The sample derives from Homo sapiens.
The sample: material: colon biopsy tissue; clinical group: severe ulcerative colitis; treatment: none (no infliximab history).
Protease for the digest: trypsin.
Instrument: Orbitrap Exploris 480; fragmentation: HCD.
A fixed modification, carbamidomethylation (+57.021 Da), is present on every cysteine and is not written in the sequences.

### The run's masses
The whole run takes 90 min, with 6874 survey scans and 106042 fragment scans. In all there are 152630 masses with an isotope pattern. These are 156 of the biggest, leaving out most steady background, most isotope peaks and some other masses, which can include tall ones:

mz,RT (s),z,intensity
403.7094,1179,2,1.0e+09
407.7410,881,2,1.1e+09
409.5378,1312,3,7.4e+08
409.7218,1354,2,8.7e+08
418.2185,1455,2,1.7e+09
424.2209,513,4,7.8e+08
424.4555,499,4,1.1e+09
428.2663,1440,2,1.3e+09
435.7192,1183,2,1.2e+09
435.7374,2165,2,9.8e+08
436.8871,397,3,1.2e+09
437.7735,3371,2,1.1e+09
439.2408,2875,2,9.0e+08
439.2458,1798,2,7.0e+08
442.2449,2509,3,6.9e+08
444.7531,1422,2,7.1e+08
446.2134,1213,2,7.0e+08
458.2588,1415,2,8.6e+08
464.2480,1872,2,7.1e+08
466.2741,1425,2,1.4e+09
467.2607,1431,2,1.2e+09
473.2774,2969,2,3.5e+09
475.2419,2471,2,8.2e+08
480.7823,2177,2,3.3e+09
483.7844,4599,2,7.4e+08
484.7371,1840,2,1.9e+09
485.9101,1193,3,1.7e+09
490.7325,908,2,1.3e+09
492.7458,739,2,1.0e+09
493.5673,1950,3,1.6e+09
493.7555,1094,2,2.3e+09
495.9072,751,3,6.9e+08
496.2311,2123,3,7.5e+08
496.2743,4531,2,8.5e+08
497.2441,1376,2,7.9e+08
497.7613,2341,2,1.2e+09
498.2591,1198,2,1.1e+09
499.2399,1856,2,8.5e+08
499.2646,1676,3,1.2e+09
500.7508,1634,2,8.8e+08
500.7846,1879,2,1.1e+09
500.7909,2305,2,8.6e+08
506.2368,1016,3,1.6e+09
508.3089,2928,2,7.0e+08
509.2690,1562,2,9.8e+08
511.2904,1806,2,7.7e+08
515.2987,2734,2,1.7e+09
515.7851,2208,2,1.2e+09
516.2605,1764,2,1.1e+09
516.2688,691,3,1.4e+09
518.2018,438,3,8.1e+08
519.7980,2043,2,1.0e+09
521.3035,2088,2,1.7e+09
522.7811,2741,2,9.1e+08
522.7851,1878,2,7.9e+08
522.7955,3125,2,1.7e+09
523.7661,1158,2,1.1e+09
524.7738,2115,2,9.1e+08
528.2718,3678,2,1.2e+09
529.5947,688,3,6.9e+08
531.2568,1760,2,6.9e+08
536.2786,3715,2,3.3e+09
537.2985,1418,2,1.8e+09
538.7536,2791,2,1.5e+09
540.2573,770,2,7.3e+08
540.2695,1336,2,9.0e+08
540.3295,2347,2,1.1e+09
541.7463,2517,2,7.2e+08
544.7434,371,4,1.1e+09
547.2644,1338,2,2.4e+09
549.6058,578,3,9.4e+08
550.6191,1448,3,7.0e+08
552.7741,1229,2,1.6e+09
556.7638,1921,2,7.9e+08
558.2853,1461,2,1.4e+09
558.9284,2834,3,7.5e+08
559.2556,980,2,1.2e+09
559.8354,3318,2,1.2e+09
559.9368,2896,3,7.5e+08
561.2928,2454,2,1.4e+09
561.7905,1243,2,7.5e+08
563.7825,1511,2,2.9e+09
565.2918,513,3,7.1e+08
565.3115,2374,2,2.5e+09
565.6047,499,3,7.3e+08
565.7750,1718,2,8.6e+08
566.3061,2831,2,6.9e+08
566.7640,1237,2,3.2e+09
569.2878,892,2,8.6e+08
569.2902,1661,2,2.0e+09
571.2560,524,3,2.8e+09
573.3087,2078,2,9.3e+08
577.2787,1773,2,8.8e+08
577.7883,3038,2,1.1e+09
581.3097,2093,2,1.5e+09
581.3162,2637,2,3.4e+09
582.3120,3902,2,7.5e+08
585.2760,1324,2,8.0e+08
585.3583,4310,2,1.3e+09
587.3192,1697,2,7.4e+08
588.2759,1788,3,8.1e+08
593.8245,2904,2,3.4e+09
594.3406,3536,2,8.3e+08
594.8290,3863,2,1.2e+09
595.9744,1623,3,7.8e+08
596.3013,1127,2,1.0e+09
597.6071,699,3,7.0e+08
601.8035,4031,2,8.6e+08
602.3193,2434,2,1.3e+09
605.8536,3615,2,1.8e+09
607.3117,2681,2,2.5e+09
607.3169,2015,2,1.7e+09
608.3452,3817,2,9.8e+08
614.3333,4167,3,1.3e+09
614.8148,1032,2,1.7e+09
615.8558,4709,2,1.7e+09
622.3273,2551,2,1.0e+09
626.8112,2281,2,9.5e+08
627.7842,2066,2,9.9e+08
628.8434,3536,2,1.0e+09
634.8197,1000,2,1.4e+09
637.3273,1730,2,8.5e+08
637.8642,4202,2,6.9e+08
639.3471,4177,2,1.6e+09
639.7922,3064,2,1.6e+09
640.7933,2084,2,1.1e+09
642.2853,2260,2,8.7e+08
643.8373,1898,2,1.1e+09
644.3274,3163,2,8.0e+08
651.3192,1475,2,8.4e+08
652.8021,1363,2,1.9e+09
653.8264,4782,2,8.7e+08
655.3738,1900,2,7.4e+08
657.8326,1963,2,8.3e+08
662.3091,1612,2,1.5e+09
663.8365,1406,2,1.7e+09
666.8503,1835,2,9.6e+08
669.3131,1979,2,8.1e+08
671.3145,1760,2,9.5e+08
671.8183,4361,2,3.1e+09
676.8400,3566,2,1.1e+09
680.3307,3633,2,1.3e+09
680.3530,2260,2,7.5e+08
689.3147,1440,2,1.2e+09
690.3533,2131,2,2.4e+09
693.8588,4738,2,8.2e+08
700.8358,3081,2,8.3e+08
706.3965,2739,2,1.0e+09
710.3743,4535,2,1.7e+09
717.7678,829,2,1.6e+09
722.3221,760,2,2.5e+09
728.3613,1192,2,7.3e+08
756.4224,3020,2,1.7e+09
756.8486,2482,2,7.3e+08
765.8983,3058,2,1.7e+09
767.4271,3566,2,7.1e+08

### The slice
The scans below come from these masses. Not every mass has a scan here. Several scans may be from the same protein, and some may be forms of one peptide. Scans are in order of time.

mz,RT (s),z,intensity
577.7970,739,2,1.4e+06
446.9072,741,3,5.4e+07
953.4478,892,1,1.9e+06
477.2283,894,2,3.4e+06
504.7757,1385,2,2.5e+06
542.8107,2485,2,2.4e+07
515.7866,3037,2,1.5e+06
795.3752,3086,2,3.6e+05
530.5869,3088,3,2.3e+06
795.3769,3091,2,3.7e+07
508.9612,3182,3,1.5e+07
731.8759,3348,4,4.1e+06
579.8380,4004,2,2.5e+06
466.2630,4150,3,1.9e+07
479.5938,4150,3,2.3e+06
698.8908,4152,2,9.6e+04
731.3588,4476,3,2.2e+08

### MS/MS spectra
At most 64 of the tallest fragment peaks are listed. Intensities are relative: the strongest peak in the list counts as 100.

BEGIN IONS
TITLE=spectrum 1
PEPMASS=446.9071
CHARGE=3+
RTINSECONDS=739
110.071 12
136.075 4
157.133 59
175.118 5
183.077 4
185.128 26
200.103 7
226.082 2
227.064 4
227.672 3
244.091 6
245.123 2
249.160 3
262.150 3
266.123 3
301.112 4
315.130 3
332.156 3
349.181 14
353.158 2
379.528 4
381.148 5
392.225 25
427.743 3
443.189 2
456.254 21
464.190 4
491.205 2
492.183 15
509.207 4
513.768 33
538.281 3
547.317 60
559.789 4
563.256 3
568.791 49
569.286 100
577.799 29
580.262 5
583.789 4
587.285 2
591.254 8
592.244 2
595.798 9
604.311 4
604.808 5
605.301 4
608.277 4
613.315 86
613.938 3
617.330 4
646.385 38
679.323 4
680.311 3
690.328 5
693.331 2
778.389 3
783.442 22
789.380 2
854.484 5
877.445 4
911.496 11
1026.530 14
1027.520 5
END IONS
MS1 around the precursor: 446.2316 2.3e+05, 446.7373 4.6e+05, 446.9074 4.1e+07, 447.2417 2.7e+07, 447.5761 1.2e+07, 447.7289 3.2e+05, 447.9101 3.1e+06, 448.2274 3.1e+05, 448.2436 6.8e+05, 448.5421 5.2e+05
Call: LAQDGAHVVVSSR 99%
Protein: Dehydrogenase/reductase SDR family member 4 (DHRS4, Q9BTZ2)
Fragment matches: 569.286 y11-NH3^2+, 613.315 y12^2+, 547.317 y5, 157.133 a2, 568.791 y11-H2O^2+, 646.385 y6, 513.768 y10^2+, 577.799 y11^2+, 185.128 b2, 392.225 y7^2+, 783.442 y7, 456.254 y9^2+, 1026.530 y10, 349.181 y3, 110.071 imm H, 911.496 y9, 200.103 internal AQ, 244.091 internal QD, 604.808 y12-NH3^2+, 175.118 y1, 854.484 y8, 381.148 internal DGAH, 604.311 y12-H2O^2+, 301.112 internal QDG, 315.130 internal AQD, 266.123 internal GAH, 427.743 y8^2+, 332.156 y3-NH3, 262.150 y2, 693.331 b7, 245.123 y2-NH3

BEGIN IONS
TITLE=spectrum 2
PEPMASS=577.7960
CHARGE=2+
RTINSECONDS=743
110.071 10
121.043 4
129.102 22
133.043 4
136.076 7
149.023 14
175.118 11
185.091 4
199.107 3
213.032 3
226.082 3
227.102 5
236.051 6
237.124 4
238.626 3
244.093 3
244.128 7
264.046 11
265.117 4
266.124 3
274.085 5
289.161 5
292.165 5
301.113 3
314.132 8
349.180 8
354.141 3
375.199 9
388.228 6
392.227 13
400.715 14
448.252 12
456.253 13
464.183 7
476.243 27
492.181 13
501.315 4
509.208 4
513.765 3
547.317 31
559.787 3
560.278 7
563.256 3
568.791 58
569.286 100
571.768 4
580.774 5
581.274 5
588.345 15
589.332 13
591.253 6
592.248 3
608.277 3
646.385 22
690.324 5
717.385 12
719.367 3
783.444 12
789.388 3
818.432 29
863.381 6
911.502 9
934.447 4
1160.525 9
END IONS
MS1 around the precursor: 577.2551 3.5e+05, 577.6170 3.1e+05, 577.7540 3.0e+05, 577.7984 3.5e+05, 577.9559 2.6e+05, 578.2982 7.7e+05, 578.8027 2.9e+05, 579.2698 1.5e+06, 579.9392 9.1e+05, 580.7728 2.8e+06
Relative to scan 1, this peptide measures about 184.12 Da lighter. Shared peaks include that scan's y3, y5, y6, y7, y7^2+, y9, y9^2+ and y10^2+. Shifted by that mass: that scan's b7 to 509.208 (b5 here).
Call: QDGAHVVVSSR 99%
Protein: Dehydrogenase/reductase SDR family member 4 (DHRS4, Q9BTZ2)
Fragment matches: 569.286 precursor-NH3^2+, 568.791 precursor-H2O^2+, 547.317 y5, 646.385 y6, 492.181 b5-NH3, 392.227 y7^2+, 456.253 y9^2+, 783.444 y7, 448.252 y4, 175.118 y1, 110.071 imm H, 911.502 y9, 349.180 y3, 591.253 b6-NH3, 690.324 b7-NH3, 509.208 b5, 513.765 y10^2+, 789.388 b8-NH3, 301.113 b3, 266.124 internal GAH, 608.277 b6, 244.093 b2, 354.141 b4-H2O, 226.082 b2-H2O

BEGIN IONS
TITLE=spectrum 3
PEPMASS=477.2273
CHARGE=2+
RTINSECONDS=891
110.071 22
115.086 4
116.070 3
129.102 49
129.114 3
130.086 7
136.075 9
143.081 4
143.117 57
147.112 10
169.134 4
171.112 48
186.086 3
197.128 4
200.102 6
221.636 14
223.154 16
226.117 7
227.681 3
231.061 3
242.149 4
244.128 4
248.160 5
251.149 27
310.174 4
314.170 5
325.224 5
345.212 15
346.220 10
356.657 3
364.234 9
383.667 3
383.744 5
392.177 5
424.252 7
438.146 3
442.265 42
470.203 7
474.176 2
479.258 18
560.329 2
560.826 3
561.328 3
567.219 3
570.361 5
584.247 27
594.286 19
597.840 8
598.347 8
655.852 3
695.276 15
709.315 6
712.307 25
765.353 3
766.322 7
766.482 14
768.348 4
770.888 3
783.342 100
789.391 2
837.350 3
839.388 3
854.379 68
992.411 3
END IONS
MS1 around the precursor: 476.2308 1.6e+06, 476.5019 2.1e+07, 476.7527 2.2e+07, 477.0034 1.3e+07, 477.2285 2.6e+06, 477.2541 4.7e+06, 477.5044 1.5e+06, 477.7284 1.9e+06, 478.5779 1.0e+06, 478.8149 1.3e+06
Call: VAAQNCYK 99%
Protein: Triosephosphate isomerase (TPI1, P60174)
Fragment matches: 783.342 y6, 854.379 y7, 143.117 a2, 129.102 y1-H2O, 171.112 b2, 584.247 y4, 712.307 y5, 695.276 y5-NH3, 147.112 y1, 136.075 imm Y, 470.203 y3, 130.086 y1-NH3, 766.322 y6-NH3, 200.102 internal AQ, 392.177 y6^2+, 143.081 internal AA, 310.174 y2, 115.086 internal AA-CO, 242.149 b3, 356.657 y5^2+, 837.350 y7-NH3, 567.219 y4-NH3, 474.176 internal AQNC

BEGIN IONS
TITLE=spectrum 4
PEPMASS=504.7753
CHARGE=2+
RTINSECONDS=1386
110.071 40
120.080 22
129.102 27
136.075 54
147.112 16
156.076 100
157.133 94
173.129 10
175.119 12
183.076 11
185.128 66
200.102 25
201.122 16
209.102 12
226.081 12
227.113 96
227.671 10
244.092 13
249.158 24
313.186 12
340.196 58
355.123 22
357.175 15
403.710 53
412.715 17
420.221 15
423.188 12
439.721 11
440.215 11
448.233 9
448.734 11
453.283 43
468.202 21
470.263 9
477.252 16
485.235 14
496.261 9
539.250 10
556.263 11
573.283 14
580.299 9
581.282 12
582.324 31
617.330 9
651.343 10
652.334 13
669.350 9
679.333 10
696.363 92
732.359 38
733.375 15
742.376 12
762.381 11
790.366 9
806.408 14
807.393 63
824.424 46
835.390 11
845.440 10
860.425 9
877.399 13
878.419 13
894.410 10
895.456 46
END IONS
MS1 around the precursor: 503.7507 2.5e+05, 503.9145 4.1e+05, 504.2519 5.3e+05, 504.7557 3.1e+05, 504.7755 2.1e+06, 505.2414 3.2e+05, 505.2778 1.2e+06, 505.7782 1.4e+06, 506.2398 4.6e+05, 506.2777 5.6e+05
Compared with scan 1, this peptide measures about 330.16 Da lighter. Recurring here: scan 1's b2. Moved by the same mass, divided by the ion's charge: scan 1's y7 to 453.283 (y4 here), y10 to 696.363 (y7 here), y11^2+ to 412.715 (y8^2+ here), y12^2+ to 448.233 (y9^2+ here).
Call: LAQDGAHVVV 95%
Protein: Dehydrogenase/reductase SDR family member 4 (DHRS4, Q9BTZ2) (or a close relative)
Fragment matches: 157.133 a2, 696.363 y7, 185.128 b2, 807.393 y8-NH3, 403.710 y8-H2O^2+, 895.456 y9, 824.424 y8, 453.283 y4, 110.071 imm H, 200.102 internal AQ, 468.202 b5-NH3, 412.715 y8^2+, 485.235 b5, 806.408 y8-H2O, 244.092 internal QD, 313.186 b3, 209.102 internal AH, 439.721 y9-NH3^2+, 556.263 b6, 539.250 b6-NH3, 496.261 precursor-NH3^2+, 448.233 y9^2+

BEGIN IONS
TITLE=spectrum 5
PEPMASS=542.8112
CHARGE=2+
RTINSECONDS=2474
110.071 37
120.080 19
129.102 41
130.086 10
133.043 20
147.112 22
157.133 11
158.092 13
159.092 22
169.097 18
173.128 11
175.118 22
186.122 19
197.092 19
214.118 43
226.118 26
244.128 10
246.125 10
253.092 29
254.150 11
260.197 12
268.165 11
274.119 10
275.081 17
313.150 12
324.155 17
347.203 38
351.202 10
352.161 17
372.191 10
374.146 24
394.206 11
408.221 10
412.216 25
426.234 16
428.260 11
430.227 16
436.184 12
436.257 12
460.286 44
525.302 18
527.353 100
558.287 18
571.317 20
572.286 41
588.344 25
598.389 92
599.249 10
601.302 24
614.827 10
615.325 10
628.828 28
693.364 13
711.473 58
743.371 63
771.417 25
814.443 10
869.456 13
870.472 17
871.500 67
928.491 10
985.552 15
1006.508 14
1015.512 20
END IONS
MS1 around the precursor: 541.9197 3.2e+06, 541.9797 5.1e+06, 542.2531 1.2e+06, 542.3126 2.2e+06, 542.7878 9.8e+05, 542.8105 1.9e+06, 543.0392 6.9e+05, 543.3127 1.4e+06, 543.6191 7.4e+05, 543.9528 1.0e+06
Call: VNCLAPGLIK 99%
Protein: Dehydrogenase/reductase SDR family member 4 (DHRS4, Q9BTZ2) (or a close relative)
Fragment matches: 527.353 y5, 598.389 y6, 871.500 y8, 711.473 y7, 214.118 b2, 129.102 y1-H2O, 226.118 internal APG, 374.146 b3, 147.112 y1, 133.043 imm C(cam), 197.092 b2-NH3, 186.122 a2, 985.552 y9, 260.197 y2, 436.257 y8^2+, 268.165 internal PGL, 130.086 y1-NH3
Likely co-fragmented peptide: DHVYLQLHHLPPEQLATR/4 at m/z 542.54, with 175.118 y1, 253.092 b2, 347.203 y3, 352.161 b3, 460.286 y4, 588.344 y5, 814.443 y7, 1006.508 b8

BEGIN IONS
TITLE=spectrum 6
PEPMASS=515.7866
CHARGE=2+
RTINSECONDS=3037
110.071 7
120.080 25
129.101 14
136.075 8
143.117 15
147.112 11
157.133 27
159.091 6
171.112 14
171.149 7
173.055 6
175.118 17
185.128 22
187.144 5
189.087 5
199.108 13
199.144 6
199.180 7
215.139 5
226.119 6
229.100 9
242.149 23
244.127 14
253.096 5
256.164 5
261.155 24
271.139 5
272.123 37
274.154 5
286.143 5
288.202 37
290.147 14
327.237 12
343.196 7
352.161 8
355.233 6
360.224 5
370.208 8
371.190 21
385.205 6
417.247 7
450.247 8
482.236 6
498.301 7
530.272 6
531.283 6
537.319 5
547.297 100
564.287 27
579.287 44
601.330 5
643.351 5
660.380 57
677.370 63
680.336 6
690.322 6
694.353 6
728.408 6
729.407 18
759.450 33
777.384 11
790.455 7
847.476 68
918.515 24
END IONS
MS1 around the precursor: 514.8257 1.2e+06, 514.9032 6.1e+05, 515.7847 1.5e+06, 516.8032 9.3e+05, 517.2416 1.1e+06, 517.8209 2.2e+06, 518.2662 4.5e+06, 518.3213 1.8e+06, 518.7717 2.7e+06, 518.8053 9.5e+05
Call: GDVVLPFQR 99%
Protein: Dual oxidase 2 (DUOX2, Q9NRD8) (or a close relative)
Fragment matches: 547.297 y4, 660.380 y5, 272.123 b3, 759.450 y6, 120.080 imm F, 371.190 b4, 175.118 y1, 244.127 a3, 450.247 y3, 343.196 a4, 530.272 y4-NH3, 173.055 b2, 643.351 y5-NH3, 274.154 y4^2+

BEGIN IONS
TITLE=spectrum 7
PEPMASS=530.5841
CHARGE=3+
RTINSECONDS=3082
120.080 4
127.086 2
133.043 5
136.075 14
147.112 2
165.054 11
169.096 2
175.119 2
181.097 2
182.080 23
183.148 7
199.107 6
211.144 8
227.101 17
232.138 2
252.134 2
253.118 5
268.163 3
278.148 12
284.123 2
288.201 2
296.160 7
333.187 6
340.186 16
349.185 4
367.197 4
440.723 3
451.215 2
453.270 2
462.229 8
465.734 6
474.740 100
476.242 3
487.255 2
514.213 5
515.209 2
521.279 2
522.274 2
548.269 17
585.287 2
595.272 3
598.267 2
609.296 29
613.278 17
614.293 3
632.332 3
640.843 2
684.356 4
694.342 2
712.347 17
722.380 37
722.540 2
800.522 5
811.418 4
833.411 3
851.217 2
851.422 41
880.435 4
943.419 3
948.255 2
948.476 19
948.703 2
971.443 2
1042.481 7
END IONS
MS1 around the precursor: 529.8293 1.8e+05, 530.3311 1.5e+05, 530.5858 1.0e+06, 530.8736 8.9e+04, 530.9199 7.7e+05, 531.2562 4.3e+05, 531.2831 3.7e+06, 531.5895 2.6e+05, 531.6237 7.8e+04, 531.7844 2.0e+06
Call: VPADTEVVCAPPTAY 99%
Protein: Triosephosphate isomerase (TPI1, P60174)
Fragment matches: 182.080 y1, 548.269 y5, 712.347 b7, 613.278 b6, 136.075 imm Y, 278.148 internal PPT-H2O, 296.160 internal PPT, 1042.481 b10, 133.043 imm C(cam), 253.118 y2, 514.213 internal PADTE, 684.356 a7, 811.418 b8, 367.197 internal APPT, 595.272 b6-H2O, 268.163 b3, 284.123 internal PAD, 694.342 b7-H2O, 971.443 b9, 585.287 a6, 451.215 y4

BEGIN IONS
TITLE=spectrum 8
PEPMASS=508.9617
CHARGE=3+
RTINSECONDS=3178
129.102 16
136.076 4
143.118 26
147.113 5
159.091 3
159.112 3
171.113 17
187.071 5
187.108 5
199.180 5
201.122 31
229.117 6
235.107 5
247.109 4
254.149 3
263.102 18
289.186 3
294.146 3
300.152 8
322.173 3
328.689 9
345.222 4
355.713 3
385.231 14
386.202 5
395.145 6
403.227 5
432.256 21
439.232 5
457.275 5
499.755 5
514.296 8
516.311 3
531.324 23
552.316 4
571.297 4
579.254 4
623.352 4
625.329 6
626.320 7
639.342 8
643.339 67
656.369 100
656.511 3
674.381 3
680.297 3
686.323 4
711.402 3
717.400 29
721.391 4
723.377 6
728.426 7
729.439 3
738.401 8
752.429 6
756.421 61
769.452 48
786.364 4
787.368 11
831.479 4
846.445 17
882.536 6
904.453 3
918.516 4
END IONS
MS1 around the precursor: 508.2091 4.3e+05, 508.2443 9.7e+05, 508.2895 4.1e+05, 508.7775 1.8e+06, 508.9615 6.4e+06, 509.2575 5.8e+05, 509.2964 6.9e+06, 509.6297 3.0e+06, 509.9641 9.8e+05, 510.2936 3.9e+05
Call: KQSLGELIGT(-h2o)LNAAK 90%
Protein: Triosephosphate isomerase (TPI1, P60174)
Fragment matches: 656.369 y7, 643.339 b6, 756.421 b7, 769.452 y8, 201.122 y2-NH3, 143.118 internal LG-CO, 171.113 internal LG, 129.102 y1-H2O, 385.231 y8^2+, 328.689 y7^2+, 639.342 y7-NH3, 514.296 b5, 300.152 internal LGE, 728.426 a7, 625.329 b6-H2O, 882.536 y9, 752.429 y8-NH3, 457.275 b4, 147.113 y1, 403.227 y4, 386.202 y4-NH3, 187.071 internal GE, 516.311 y5, 254.149 internal IGT(-h2o), 322.173 b6^2+, 289.186 y3

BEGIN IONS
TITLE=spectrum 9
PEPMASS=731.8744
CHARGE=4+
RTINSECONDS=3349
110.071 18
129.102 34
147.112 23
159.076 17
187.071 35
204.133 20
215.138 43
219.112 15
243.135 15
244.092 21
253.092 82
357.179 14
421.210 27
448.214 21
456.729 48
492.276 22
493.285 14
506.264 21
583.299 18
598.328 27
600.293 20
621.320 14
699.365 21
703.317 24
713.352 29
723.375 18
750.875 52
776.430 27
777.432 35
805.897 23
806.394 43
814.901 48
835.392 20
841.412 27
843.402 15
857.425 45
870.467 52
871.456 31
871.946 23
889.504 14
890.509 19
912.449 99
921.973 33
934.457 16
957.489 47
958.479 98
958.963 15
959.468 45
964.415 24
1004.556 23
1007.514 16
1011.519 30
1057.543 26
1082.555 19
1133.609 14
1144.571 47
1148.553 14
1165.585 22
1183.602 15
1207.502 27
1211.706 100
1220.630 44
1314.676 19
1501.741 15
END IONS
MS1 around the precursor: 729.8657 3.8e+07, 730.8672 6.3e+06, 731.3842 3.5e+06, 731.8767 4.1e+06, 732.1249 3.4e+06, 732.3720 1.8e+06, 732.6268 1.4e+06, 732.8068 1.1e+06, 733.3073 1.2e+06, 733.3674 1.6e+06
Call: KQQNVDQAVATLQGEGLSVTGTVCHVGK 99%
Protein: Dehydrogenase/reductase SDR family member 4 (DHRS4, Q9BTZ2) (or a close relative)
Fragment matches: 912.449 b8, 958.479 y9, 750.875 y15^2+, 814.901 y16^2+, 456.729 b8^2+, 957.489 y19^2+, 1144.571 y11, 857.425 y8, 215.138 internal TL, 806.394 y16-NH3^2+, 187.071 internal GE, 129.102 y1-H2O, 921.973 y18^2+, 871.456 y17^2+, 1011.519 b9, 713.352 b6, 421.210 b7^2+, 598.328 b5, 841.412 b7, 1057.543 y10, 805.897 b15^2+, 147.112 y1, 1165.585 b11-H2O, 506.264 b9^2+, 244.092 internal DQ, 448.214 b8-NH3^2+, 699.365 y6, 204.133 y2, 600.293 y5, 1082.555 b10, 1314.676 y13, 110.071 imm H, 583.299 b11-H2O^2+, 159.076 internal TG, 1183.602 b11, 357.179 b6^2+

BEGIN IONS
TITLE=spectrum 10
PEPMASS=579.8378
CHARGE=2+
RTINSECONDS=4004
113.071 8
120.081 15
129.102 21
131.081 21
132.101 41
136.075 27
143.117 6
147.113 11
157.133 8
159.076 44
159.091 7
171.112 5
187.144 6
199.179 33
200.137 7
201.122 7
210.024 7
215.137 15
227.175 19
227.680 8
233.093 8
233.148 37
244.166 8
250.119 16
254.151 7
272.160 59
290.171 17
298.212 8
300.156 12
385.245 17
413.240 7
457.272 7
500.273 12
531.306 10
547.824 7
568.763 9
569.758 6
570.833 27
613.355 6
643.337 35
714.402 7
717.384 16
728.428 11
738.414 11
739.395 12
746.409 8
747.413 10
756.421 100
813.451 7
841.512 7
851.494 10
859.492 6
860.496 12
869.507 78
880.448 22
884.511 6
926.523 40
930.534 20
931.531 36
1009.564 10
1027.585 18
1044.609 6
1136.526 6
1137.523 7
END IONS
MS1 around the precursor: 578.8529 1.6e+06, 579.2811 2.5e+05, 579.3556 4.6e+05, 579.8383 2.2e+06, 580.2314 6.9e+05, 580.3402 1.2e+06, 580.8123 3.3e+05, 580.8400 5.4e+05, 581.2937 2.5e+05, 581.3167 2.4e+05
Relative to scan 8, the neutral mass is about 366.20 Da lighter. Shared peaks include that scan's b4, b6 and b7. Moved by the same mass: that scan's y7 to 290.171 (y3 here).
Call: KQSLGELIGTL 99%
Protein: Triosephosphate isomerase (TPI1, P60174)
Fragment matches: 756.421 b7, 869.507 b8, 272.160 y3-H2O, 159.076 internal GT, 132.101 y1, 926.523 b9, 233.148 y2, 643.337 b6, 199.179 internal LI-CO, 570.833 precursor-H2O^2+, 131.081 internal GT-CO, 227.175 internal LI, 1027.585 b10, 290.171 y3, 385.245 y4-H2O, 215.137 y2-H2O, 739.395 b7-NH3, 300.156 internal LGE, 728.428 a7, 738.414 b7-H2O, 1009.564 b10-H2O, 851.494 b8-H2O, 841.512 a8, 201.122 internal SL, 457.272 b4, 413.240 internal LGEL, 143.117 internal LG-CO, 884.511 y9-H2O, 171.112 internal LG

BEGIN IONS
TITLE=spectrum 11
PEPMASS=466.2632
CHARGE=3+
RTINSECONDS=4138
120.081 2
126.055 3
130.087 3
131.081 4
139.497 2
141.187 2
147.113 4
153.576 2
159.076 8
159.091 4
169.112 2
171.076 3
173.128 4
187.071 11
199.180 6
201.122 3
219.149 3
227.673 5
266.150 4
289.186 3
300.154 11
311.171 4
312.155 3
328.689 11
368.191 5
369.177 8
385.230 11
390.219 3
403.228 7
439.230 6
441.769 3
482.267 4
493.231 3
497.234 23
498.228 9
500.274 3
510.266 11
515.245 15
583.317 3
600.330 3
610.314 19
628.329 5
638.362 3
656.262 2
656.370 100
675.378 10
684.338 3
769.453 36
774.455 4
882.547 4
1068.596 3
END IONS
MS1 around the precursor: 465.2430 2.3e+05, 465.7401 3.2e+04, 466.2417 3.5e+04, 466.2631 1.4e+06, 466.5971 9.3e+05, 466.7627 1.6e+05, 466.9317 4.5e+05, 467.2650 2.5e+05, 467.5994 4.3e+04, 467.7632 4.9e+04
Compared with scan 8, the neutral mass is about 128.10 Da lighter. The peaks in common include scan 8's y1, y3, y4, y7, y7^2+, y8 and y8^2+. Moved by the same mass: scan 8's b6 to 515.245 (b5 here), b7 to 628.329 (b6 here).
Call: QSLGELIGT(-h2o)LNAAK 85%
Protein: Triosephosphate isomerase (TPI1, P60174)
Fragment matches: 656.370 y7, 769.453 y8, 497.234 b5-H2O, 610.314 b6-H2O, 515.245 b5, 328.689 y7^2+, 300.154 internal LGE, 385.230 y8^2+, 187.071 internal GE, 369.177 b4-NH3, 159.076 internal GE-CO, 403.228 y4, 628.329 b6, 368.191 b4-H2O, 311.171 b3-H2O, 147.113 y1, 600.330 a6, 638.362 y7-H2O, 1068.596 y11, 289.186 y3, 312.155 b3-NH3, 130.087 y1-NH3, 201.122 y2-NH3, 441.769 y9^2+

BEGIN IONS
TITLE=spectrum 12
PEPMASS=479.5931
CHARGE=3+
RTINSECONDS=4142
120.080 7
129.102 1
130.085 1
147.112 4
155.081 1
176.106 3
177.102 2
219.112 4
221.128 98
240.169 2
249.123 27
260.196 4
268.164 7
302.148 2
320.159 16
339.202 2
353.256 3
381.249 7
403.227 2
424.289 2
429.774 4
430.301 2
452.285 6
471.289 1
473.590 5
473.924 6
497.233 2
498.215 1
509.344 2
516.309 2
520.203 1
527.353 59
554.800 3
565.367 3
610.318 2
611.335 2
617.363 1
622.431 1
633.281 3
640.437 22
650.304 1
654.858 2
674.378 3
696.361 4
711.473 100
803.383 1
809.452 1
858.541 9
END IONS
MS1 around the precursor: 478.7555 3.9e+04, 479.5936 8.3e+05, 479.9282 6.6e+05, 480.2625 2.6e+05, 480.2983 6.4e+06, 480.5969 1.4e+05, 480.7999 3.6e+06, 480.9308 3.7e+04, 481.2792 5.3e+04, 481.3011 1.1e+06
Call: QSLGELIGTLNAAK plus a sodium ion in place of a proton (+21.982 Da), site not determined 40%
Protein: Triosephosphate isomerase (TPI1, P60174), if the peptide is right
Fragment matches: 473.924 precursor-NH3^3+, 473.590 precursor-H2O^3+, 147.112 y1, 674.378 y7, 554.800 y11^2+, 633.281 b6-NH3, 611.335 y12^2+, 403.227 y4, 654.858 y13^2+, 516.309 y5, 130.085 y1-NH3, 129.102 y1-H2O, 650.304 b6, 617.363 y6, 520.203 b5-NH3, 803.383 b8-NH3

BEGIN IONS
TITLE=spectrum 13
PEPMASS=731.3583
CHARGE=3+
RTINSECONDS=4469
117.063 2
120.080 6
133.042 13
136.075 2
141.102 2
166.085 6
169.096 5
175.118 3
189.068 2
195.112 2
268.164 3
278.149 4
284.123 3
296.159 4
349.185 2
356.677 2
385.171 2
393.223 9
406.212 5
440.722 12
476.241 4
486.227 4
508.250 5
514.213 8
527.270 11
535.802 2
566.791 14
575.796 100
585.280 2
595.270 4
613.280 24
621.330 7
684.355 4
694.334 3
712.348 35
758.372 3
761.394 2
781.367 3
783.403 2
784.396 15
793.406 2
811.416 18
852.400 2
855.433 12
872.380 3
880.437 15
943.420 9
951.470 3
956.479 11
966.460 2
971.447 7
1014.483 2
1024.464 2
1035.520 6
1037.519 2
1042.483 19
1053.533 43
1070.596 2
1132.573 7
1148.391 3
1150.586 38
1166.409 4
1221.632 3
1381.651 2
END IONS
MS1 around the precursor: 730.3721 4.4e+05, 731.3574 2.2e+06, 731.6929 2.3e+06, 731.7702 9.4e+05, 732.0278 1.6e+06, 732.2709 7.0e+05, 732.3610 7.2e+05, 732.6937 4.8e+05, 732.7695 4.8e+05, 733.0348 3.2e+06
Compared with scan 7, the neutral mass is about 602.32 Da heavier. Shared peaks include scan 7's b3, b6, b7, b8, b9 and b10. Shifted by that mass: that scan's y1 to 784.396 (y6 here), y2 to 855.433 (y7 here), y4 to 1053.533 (y9 here), y5 to 1150.586 (y10 here).
Call: VPADTEVVCAPPTAYIDFAR 98%
Protein: Triosephosphate isomerase (TPI1, P60174)
Fragment matches: 575.796 y10^2+, 1053.533 y9, 1150.586 y10, 712.348 b7, 613.280 b6, 1042.483 b10, 811.416 b8, 784.396 y6, 566.791 y10-H2O^2+, 133.042 imm C(cam), 855.433 y7, 956.479 y8, 527.270 y9^2+, 393.223 y3, 514.213 internal PADTE, 971.447 b9, 621.330 y5, 1132.573 y10-H2O, 1035.520 y9-H2O, 120.080 imm F, 169.096 internal PA, 508.250 y4, 684.355 a7, 278.149 internal PPT-H2O, 296.159 internal PPT, 595.270 b6-H2O, 694.334 b7-H2O, 1221.632 y11, 268.164 b3, 175.118 y1, 284.123 internal PAD, 136.075 imm Y, 141.102 internal PA-CO, 385.171 internal PADT, 793.406 b8-H2O, 1024.464 b10-H2O, 195.112 internal PP, 1014.483 a10, 1381.651 y12

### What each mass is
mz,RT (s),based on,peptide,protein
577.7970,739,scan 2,QDGAHVVVSSR,DHRS4
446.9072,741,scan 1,LAQDGAHVVVSSR,DHRS4
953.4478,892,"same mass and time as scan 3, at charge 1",VAAQNCYK,TPI1
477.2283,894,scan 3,VAAQNCYK,TPI1
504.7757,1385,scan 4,LAQDGAHVVV,DHRS4 (or a close relative)
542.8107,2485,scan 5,VNCLAPGLIK,DHRS4 (or a close relative)
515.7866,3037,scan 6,GDVVLPFQR,DUOX2 (or a close relative)
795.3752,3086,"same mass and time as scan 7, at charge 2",VPADTEVVCAPPTAY,TPI1
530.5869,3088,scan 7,VPADTEVVCAPPTAY,TPI1
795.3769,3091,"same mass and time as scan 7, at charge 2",VPADTEVVCAPPTAY,TPI1
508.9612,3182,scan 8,KQSLGELIGT(-h2o)LNAAK,TPI1
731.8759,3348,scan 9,KQQNVDQAVATLQGEGLSVTGTVCHVGK,DHRS4 (or a close relative)
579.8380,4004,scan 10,KQSLGELIGTL,TPI1
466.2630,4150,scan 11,QSLGELIGT(-h2o)LNAAK,TPI1
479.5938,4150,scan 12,"QSLGELIGTLNAAK plus a sodium ion in place of a proton (+21.982 Da), site not determined (only a guess)","TPI1, if the peptide is right"
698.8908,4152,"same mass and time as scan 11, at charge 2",QSLGELIGT(-h2o)LNAAK,TPI1
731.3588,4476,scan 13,VPADTEVVCAPPTAYIDFAR,TPI1

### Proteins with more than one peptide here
- Scans 1, 2, 4, 5 and 9: 5 peptides of Dehydrogenase/reductase SDR family member 4 (DHRS4, Q9BTZ2). These scans cover residues 52-92 and 207-216 of its 278 residues. 3 of the peptides could also come from a close relative.
- Scans 3, 7, 8, 10, 11 and 13: 6 peptides of Triosephosphate isomerase (TPI1, P60174). These scans cover residues 19-53 and 62-69 of its 249 residues. Scan 12 may belong here too.